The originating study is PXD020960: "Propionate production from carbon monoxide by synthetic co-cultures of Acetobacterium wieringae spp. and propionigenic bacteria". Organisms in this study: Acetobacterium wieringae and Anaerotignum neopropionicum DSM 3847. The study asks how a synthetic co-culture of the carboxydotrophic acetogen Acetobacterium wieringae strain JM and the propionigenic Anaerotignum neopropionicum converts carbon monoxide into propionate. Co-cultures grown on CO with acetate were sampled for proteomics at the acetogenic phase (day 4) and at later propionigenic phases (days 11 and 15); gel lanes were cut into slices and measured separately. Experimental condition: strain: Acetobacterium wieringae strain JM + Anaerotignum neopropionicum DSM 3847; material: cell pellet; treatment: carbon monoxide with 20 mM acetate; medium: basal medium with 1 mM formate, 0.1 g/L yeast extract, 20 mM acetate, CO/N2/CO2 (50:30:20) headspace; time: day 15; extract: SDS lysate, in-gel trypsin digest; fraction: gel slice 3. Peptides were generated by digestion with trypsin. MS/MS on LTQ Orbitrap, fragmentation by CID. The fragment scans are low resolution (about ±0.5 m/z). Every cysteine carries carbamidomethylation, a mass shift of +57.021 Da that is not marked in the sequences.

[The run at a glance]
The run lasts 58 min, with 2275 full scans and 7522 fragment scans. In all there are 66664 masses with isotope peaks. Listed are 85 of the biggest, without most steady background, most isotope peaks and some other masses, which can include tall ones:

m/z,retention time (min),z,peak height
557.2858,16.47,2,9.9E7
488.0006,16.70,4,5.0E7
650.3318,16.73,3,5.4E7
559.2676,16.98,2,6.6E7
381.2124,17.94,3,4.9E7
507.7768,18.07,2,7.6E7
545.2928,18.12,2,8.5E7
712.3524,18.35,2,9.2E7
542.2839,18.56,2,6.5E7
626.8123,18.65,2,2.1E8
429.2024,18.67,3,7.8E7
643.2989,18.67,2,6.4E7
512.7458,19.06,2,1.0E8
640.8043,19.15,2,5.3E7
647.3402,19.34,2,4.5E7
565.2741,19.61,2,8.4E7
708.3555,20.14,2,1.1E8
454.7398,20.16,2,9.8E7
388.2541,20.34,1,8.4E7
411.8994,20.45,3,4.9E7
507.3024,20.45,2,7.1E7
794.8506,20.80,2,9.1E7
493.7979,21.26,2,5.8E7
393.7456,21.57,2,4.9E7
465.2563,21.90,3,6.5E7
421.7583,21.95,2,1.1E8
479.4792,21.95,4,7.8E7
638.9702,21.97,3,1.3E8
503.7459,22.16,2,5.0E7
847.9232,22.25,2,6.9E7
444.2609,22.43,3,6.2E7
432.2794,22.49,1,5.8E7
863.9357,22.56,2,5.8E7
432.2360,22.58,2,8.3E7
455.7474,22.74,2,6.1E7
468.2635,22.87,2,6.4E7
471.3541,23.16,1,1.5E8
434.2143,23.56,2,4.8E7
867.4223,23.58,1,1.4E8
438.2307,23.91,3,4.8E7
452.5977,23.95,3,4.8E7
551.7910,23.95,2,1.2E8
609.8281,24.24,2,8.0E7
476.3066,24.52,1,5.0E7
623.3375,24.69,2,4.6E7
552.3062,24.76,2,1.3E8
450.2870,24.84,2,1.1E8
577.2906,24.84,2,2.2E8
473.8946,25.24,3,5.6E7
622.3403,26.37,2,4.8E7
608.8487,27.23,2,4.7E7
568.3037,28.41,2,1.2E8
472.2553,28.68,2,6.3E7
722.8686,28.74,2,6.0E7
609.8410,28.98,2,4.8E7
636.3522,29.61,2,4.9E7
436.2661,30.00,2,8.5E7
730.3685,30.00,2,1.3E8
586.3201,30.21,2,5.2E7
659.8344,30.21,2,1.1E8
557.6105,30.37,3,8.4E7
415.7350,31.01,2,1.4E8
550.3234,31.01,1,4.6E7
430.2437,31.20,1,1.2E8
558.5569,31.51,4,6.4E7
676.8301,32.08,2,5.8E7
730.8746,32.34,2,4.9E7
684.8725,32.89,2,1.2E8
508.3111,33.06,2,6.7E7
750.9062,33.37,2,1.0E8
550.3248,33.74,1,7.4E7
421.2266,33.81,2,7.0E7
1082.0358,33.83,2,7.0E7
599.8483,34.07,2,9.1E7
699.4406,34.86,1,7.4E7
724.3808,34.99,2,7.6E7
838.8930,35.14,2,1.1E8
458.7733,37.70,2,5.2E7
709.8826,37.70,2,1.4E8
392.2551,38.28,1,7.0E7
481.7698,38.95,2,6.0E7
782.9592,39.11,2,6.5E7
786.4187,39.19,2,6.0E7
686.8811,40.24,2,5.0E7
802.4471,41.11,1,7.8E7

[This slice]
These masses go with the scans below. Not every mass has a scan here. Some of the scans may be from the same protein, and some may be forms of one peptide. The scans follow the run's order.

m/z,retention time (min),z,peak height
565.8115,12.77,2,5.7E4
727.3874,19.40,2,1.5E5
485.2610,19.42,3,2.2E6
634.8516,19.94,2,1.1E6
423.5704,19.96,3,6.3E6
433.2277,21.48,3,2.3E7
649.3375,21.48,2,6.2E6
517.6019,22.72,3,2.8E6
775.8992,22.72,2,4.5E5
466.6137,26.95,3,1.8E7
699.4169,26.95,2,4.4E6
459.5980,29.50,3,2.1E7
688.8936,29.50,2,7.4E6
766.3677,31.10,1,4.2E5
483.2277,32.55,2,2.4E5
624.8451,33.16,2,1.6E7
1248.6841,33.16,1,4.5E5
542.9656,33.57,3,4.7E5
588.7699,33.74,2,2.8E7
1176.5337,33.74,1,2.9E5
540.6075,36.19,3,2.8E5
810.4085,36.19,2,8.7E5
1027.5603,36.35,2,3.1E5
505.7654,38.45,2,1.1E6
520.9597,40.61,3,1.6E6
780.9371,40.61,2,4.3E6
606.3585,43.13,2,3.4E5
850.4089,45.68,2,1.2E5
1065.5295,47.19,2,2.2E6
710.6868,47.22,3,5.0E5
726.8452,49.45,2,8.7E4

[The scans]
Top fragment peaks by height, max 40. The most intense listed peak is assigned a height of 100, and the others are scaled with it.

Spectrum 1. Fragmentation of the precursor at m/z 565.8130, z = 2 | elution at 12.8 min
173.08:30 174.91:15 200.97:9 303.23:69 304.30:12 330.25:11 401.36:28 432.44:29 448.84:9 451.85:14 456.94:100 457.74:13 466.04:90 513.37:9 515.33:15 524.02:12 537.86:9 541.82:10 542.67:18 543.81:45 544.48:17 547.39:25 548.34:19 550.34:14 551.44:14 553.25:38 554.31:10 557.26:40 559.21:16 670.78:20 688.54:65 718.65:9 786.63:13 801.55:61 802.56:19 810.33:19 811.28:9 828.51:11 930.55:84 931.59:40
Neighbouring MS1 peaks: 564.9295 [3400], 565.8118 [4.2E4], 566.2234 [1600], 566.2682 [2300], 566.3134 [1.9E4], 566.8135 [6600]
Call: TVELQQEKR
Estimated confidence: probable
Peak labels:
173.08  a2+
200.97  b2+
303.23  y2+
330.25  b3+
401.36  y6++
432.44  y3+
466.04  y7++
515.33  y8++
557.26  parent-H2O++
688.54  y5+
801.55  y6+
802.56  y6+ iso1
810.33  b7-H2O+
811.28  b7-H2O+ iso1
828.51  b7+
930.55  y7+
931.59  y7+ iso1

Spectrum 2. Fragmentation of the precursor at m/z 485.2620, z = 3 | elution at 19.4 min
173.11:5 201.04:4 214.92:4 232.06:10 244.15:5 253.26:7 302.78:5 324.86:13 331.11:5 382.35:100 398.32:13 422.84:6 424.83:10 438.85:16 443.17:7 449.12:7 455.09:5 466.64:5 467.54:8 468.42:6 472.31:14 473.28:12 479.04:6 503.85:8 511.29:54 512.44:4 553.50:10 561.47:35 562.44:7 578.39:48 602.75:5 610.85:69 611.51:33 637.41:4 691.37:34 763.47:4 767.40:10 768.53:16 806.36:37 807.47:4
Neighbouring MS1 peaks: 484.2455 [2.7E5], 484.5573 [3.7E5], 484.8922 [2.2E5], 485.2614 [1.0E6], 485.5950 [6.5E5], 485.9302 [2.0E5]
Call: RVAAIHDISCVGR
Estimated confidence: confident
Peak labels:
232.06  y2+
324.86  b6++
331.11  y3+
382.35  b7++
398.32  b4+
438.85  b8++
472.31  y8++
511.29  b5+
512.44  b5+ iso1
553.50  b10-H2O++
578.39  y5+
691.37  y6+
763.47  b7+
806.36  y7+
807.47  y7+ iso1

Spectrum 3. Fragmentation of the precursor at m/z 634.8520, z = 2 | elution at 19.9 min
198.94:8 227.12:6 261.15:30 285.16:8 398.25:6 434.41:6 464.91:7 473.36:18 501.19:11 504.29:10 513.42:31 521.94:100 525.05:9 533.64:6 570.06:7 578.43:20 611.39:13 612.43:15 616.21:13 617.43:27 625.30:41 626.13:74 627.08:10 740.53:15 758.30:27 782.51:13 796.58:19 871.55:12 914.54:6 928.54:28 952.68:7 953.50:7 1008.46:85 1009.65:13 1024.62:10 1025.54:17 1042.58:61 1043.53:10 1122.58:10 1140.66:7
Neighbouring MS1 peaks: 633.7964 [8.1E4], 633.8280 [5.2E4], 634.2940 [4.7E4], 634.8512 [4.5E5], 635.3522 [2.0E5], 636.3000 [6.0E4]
Call: LINGLERPDGGK
Estimated confidence: confident
Peak labels:
227.12  b2+
261.15  y3+
398.25  b4+
464.91  y9++
473.36  y5+
521.94  y10++
578.43  y11++
611.39  y6-H2O+
612.43  y6-NH3+ or a6+
626.13  parent-H2O++
740.53  y7-H2O+
758.30  y7+
796.58  b7+
871.55  y8+
928.54  y9+
1008.46  b9+
1009.65  b9+ iso1
1024.62  y10-H2O+
1025.54  y10-NH3+
1042.58  y10+
1043.53  y10+ iso1
1122.58  b11+

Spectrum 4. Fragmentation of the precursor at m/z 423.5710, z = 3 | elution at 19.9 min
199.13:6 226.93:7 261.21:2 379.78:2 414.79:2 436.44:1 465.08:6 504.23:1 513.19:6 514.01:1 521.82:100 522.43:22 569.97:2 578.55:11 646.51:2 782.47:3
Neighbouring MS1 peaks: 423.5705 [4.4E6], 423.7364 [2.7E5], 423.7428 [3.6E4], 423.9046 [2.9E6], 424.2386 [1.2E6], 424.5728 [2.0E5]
The same neutral mass as scan 3, in a different charge state and at about the same time. Recurring here: scan 3's b2+, y9++, y10++ and y11++.
Call: LINGLERPDGGK
Estimated confidence: confident
Peak labels:
199.13  a2+
226.93  b2+
465.08  y9++
521.82  y10++
578.55  y11++

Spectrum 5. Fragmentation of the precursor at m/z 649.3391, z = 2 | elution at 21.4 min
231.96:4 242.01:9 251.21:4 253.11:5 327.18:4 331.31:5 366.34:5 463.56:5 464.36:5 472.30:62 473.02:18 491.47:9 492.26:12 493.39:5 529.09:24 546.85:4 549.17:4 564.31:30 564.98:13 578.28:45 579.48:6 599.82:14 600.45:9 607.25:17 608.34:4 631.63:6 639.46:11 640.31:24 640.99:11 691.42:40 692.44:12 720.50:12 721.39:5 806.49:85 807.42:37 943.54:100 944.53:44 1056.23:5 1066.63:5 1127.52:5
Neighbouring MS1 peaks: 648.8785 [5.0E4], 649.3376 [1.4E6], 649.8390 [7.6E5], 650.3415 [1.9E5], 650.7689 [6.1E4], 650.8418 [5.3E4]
Against scan 2, the neutral mass is about 156.10 Da lighter. Shared peaks include scan 2's y2+, y3+, y5+, y6+, y7+ and y8++. Moved by the same mass: that scan's b4+ to 242.01 (b3+ here), b7+ to 607.25 (b6+ here).
Call: VAAIHDISCVGR
Estimated confidence: confident
Peak labels:
231.96  y2+
242.01  b3+
327.18  a4+
331.31  y3+
464.36  a5+
472.30  y8++
491.47  y4+
492.26  b5+
493.39  b5+ iso1
529.09  y9++
564.31  y10++
578.28  y5+
599.82  y11++
607.25  b6+
608.34  b6+ iso1
640.31  parent-H2O++
691.42  y6+
692.44  y6+ iso1
720.50  b7+
721.39  b7+ iso1
806.49  y7+
943.54  y8+
944.53  y8+ iso1
1066.63  b10+
1127.52  y10+

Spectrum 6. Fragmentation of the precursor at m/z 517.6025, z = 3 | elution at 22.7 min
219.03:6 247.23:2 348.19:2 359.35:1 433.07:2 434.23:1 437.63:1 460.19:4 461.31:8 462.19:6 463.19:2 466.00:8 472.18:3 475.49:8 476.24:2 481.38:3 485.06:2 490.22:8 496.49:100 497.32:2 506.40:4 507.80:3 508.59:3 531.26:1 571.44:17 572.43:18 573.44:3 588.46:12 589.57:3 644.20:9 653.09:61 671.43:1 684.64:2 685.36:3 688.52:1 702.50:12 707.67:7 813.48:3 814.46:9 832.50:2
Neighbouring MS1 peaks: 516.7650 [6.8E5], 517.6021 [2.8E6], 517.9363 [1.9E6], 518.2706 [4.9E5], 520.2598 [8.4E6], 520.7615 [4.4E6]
Call: M(+15.99)VENMGGKVETIVK
Estimated confidence: confident
Peak labels:
219.03  a2+
247.23  b2+
460.19  y4+
466.00  y9++
472.18  b4-H2O+
490.22  b4+
571.44  y5-H2O+
572.43  y5-NH3+
573.44  y5-NH3+ iso1
588.46  y11++
653.09  y12++
702.50  y13++

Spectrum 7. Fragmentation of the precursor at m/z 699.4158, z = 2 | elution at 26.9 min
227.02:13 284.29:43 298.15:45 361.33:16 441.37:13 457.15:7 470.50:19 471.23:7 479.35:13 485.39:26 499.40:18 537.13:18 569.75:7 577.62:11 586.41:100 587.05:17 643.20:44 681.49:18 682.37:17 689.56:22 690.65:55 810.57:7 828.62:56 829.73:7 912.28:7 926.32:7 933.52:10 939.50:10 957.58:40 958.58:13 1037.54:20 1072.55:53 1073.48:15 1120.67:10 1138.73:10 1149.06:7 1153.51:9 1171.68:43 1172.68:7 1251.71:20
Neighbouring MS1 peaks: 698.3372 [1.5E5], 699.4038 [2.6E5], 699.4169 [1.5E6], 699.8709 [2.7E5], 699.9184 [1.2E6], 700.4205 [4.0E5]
Call: ILVDEKPIETIK
Estimated confidence: confident
Peak labels:
227.02  b2+
298.15  a3+
361.33  y3+
441.37  b4+
470.50  y8-H2O++
479.35  y8++
537.13  y9++
569.75  b10++
577.62  y10-H2O++
586.41  y10++
643.20  y11++
681.49  b6-NH3+
690.65  parent-H2O++
810.57  y7-H2O+
828.62  y7+
829.73  y7+ iso1
939.50  y8-H2O+
957.58  y8+
958.58  y8+ iso1
1037.54  b9+
1072.55  y9+
1073.48  y9+ iso1
1120.67  b10-H2O+
1138.73  b10+
1171.68  y10+
1172.68  y10+ iso1
1251.71  b11+

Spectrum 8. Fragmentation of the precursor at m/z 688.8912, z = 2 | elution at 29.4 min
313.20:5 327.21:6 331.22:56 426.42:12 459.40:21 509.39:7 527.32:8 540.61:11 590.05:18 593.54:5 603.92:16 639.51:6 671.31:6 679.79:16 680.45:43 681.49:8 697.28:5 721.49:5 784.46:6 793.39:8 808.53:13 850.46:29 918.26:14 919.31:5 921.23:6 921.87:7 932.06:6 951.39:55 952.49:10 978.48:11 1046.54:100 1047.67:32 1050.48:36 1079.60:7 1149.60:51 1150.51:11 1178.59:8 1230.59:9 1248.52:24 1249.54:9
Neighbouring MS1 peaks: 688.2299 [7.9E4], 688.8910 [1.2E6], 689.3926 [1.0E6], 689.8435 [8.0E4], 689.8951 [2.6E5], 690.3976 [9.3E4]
Call: KVVVTGISFDPSK
Estimated confidence: confident
Peak labels:
313.20  y3-H2O+
327.21  b3+
331.22  y3+
426.42  b4+
509.39  b5-H2O+
527.32  b5+
679.79  parent-H2O++
697.28  b7+
784.46  b8+
793.39  y7+
850.46  y8+
951.39  y9+
952.49  y9+ iso1
1046.54  b10+
1047.67  b10+ iso1
1050.48  y10+
1149.60  y11+
1150.51  y11+ iso1
1230.59  b12+
1248.52  y12+
1249.54  y12+ iso1

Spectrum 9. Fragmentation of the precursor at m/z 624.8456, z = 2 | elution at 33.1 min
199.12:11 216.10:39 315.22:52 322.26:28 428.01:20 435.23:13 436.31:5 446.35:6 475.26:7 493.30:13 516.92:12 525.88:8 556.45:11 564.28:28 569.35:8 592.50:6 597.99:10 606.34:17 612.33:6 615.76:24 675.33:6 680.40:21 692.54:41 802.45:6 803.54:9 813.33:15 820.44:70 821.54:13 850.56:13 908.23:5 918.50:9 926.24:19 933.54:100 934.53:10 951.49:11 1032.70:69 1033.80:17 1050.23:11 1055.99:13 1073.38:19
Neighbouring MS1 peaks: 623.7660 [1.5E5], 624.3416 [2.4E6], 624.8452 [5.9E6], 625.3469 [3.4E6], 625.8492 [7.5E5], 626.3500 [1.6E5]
Compared with scan 8, the neutral mass is about 128.09 Da lighter. The peaks in common include that scan's y8+ and y9+. Moved by the same mass: scan 8's b3+ to 199.12 (b2+ here), b7+ to 569.35 (b6+ here), b10+ to 918.50 (b9+ here).
Call: VVVTGISFDPSK
Estimated confidence: probable
Other candidates: SQVLQQELFR via the M+1 peak [unlikely]
Different peptides fit this precursor.
Peak labels for the leading candidate:
199.12  b2+
216.10  y2-H2O+
446.35  y4+
516.92  y10-H2O++
525.88  y10++
569.35  b6+
615.76  parent-H2O++
680.40  y6+
803.54  b8+
850.56  y8+
918.50  b9+
951.49  y9+

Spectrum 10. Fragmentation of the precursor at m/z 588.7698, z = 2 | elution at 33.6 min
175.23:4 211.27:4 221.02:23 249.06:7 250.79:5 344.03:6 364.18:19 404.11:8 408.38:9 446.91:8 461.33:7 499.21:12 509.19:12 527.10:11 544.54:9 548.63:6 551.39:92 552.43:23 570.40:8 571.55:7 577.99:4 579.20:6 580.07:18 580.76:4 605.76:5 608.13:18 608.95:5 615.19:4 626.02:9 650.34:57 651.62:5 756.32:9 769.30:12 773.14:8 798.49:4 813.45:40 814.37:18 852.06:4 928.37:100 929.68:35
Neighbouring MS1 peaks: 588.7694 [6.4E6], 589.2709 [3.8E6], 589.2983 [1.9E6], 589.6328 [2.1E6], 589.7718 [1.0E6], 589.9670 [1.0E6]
Call: TFDYVFNDR
Estimated confidence: confident
Peak labels:
175.23  y1+
221.02  a2+
249.06  b2+
364.18  b3+
404.11  y3+
499.21  a4+
509.19  b4-H2O+
527.10  b4+
551.39  y4+
552.43  y4+ iso1
580.07  parent-H2O++
608.13  b5-H2O+
608.95  b5-H2O+ iso1
626.02  b5+
650.34  y5+
773.14  b6+
813.45  y6+
814.37  y6+ iso1
928.37  y7+

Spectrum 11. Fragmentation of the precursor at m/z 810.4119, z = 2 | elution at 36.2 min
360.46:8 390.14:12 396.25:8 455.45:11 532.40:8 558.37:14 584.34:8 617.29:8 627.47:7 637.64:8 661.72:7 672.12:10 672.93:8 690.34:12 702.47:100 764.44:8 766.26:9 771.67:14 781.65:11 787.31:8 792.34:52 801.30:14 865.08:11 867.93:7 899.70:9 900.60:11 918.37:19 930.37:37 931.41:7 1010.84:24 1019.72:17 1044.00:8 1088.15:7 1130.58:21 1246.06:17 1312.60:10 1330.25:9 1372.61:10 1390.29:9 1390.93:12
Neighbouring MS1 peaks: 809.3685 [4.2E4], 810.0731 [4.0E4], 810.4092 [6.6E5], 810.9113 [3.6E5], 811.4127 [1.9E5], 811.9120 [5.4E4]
Call: TQMESIEVPLGYPR
Estimated confidence: probable
Peak labels:
672.12  b6-H2O+
690.34  b6+
702.47  y6+
918.37  b8+
930.37  y8+
931.41  y8+ iso1
1130.58  y10+
1372.61  y12-H2O+

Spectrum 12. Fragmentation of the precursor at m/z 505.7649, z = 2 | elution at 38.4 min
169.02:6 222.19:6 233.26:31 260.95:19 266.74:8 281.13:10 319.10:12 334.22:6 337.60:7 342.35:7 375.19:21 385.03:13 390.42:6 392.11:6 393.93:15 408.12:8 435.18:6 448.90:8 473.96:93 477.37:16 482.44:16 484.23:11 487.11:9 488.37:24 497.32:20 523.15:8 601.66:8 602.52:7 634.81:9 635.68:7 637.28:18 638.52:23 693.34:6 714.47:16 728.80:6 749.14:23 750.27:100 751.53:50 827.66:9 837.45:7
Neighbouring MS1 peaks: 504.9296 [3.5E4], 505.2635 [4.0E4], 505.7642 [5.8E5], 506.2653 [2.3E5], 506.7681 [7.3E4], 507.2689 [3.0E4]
Call: no reliable match

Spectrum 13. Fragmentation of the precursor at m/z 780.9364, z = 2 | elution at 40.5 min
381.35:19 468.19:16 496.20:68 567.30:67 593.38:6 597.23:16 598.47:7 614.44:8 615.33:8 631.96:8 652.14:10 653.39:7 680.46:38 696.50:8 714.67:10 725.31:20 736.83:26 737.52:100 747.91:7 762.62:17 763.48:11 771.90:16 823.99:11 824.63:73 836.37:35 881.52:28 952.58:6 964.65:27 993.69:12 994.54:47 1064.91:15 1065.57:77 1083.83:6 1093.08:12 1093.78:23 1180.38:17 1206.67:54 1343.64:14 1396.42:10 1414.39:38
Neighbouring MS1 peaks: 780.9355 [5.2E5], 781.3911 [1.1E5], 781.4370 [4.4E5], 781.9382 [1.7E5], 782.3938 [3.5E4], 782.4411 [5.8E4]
Call: AALVLEQVGLADYAK
Estimated confidence: confident
Peak labels:
381.35  y3+
468.19  b5+
496.20  y4+
567.30  y5+
597.23  b6+
653.39  y12++
680.46  y6+
725.31  b7+
737.52  y7+
771.90  parent-H2O++
824.63  b8+
836.37  y8+
881.52  b9+
964.65  y9+
994.54  b10+
1065.57  b11+
1093.78  y10+
1180.38  b12+
1206.67  y11+
1343.64  b13+

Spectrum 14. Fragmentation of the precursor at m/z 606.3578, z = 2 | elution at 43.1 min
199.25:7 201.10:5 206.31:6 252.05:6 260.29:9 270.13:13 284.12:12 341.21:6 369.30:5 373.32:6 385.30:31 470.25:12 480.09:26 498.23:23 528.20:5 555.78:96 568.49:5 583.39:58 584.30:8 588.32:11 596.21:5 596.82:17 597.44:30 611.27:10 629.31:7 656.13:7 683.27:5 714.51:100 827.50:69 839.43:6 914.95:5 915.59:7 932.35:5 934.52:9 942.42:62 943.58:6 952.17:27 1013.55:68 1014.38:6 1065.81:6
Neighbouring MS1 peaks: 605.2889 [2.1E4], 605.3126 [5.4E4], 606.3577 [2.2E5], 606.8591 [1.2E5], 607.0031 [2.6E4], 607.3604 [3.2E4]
Call: TPADIMPLIIK
Estimated confidence: confident
Peak labels:
199.25  b2+
252.05  b3-H2O+
260.29  y2+
270.13  b3+
373.32  y3+
385.30  b4+
470.25  a5+
480.09  b5-H2O+
498.23  b5+
555.78  y10++
583.39  y5+
584.30  y5+ iso1
597.44  parent-H2O++
611.27  b6-H2O+
629.31  b6+
714.51  y6+
827.50  y7+
839.43  b8+
934.52  b9-H2O+
942.42  y8+
943.58  y8+ iso1
1013.55  y9+
1014.38  y9+ iso1

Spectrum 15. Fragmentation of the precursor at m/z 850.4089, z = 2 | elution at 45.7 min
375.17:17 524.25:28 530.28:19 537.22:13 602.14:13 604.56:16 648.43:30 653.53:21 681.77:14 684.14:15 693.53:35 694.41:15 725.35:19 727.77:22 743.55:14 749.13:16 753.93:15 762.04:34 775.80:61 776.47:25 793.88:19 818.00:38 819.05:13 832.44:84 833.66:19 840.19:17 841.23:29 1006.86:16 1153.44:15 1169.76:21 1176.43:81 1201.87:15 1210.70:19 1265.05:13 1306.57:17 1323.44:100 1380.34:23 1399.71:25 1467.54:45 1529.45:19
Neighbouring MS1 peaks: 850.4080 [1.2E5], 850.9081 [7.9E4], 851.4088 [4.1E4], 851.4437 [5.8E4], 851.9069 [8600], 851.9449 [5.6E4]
Call: VADYFHGTGDIFGSTL
Estimated confidence: unlikely
Peak labels:
524.25  y5+
841.23  parent-H2O++
1176.43  b11+
1323.44  b12+
1380.34  b13+
1467.54  b14+
1529.45  y14+

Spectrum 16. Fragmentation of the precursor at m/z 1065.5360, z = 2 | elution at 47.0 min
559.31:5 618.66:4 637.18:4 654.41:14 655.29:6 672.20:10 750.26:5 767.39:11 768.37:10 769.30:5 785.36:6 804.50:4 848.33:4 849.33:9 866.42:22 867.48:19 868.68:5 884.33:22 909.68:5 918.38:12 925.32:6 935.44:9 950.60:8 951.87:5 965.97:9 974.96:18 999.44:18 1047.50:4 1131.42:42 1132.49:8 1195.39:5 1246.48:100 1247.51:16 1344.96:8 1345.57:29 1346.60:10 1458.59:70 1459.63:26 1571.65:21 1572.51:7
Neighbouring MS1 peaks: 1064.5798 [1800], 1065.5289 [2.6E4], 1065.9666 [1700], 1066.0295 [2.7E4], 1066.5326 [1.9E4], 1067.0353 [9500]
Call: TETNLILVDPVMADHGELY
Estimated confidence: probable
Peak labels:
559.31  b5+
672.20  b6+
767.39  b7-H2O+
785.36  b7+
866.42  b8-H2O+
884.33  b8+
918.38  b17++
935.44  y8+
950.60  y17++
974.96  b18++
999.44  b9+
1131.42  y10+
1132.49  y10+ iso1
1246.48  y11+
1247.51  y11+ iso1
1345.57  y12+
1346.60  y12+ iso1
1458.59  y13+
1459.63  y13+ iso1
1571.65  y14+
1572.51  y14+ iso1

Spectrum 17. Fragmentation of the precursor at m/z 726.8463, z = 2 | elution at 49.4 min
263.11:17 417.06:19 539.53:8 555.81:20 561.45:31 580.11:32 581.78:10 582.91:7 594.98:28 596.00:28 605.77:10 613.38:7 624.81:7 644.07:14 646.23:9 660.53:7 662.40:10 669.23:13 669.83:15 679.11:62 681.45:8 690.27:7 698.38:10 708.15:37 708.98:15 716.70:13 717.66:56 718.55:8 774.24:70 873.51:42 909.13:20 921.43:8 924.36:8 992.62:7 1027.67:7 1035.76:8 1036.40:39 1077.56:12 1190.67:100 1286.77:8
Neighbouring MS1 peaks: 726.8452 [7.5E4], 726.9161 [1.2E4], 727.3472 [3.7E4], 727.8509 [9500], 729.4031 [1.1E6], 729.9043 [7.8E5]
Call: VGFIYVGPADDGGW
Estimated confidence: probable
Peak labels:
417.06  b4+
580.11  b5+
679.11  b6+
717.66  parent-H2O++
774.24  y8+
873.51  y9+
1036.40  y10+

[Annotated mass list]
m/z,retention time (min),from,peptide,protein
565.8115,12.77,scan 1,TVELQQEKR,pdxK
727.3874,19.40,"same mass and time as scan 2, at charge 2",RVAAIHDISCVGR,pdxK
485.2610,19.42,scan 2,RVAAIHDISCVGR,pdxK
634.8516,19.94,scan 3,LINGLERPDGGK,Aliphatic sulfonates import ATP-binding protein SsuB (A0A136WI88)
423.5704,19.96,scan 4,LINGLERPDGGK,Aliphatic sulfonates import ATP-binding protein SsuB (A0A136WI88)
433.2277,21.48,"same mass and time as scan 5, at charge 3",VAAIHDISCVGR,pdxK
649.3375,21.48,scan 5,VAAIHDISCVGR,pdxK
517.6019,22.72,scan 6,M(+15.99)VENMGGKVETIVK,BMP family ABC transporter substrate-binding protein (A0A1F2PES9)
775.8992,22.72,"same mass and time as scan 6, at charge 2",M(+15.99)VENMGGKVETIVK,BMP family ABC transporter substrate-binding protein (A0A1F2PES9)
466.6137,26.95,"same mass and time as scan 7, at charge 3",ILVDEKPIETIK,Aliphatic sulfonates import ATP-binding protein SsuB (A0A136WI88)
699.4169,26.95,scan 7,ILVDEKPIETIK,Aliphatic sulfonates import ATP-binding protein SsuB (A0A136WI88)
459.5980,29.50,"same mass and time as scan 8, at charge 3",KVVVTGISFDPSK,pdxK
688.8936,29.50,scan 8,KVVVTGISFDPSK,pdxK
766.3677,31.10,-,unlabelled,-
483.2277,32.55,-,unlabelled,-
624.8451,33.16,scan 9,VVVTGISFDPSK,pdxK
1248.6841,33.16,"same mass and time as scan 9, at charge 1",VVVTGISFDPSK,pdxK
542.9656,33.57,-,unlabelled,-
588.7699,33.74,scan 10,TFDYVFNDR,pdxK
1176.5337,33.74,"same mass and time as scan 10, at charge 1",TFDYVFNDR,pdxK
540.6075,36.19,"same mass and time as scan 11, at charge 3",TQMESIEVPLGYPR,Aliphatic sulfonates import ATP-binding protein SsuB (A0A136WI88)
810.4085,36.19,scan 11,TQMESIEVPLGYPR,Aliphatic sulfonates import ATP-binding protein SsuB (A0A136WI88)
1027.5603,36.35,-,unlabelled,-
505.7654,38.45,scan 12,unlabelled,-
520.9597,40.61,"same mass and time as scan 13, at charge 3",AALVLEQVGLADYAK,Aliphatic sulfonates import ATP-binding protein SsuB (A0A136WI88)
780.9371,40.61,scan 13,AALVLEQVGLADYAK,Aliphatic sulfonates import ATP-binding protein SsuB (A0A136WI88)
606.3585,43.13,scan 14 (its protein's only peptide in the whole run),TPADIMPLIIK,luxS (rests on one peptide)
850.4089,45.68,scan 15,VADYFHGTGDIFGSTL (only a guess),"pdxK, if the peptide is right"
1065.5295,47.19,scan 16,TETNLILVDPVMADHGELY,pdxK
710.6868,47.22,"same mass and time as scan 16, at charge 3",TETNLILVDPVMADHGELY,pdxK
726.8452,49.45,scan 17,VGFIYVGPADDGGW,BMP family ABC transporter substrate-binding protein (A0A1F2PES9)

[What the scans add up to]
- Scans 1, 2, 5, 8, 9, 10 and 16: 7 peptides of pyridoxal kinase (pdxK, A0A1F2PF24, Acetobacterium wieringae). These scans cover residues 7-19, 103-121, 181-193, 205-213 and 257-265 of its 283 residues. Scan 15 may belong here too.
- Scans 3, 4, 7, 11 and 13: 4 peptides of Aliphatic sulfonates import ATP-binding protein SsuB (ssuB_1, A0A136WI88, Anaerotignum neopropionicum). These scans cover residues 48-71, 111-125 and 211-224 of its 251 residues.
- Scans 6 and 17: 2 peptides of BMP family ABC transporter substrate-binding protein (ACWI_25320, A0A1F2PES9, Acetobacterium wieringae). These scans cover residues 36-49 and 60-73 of its 364 residues.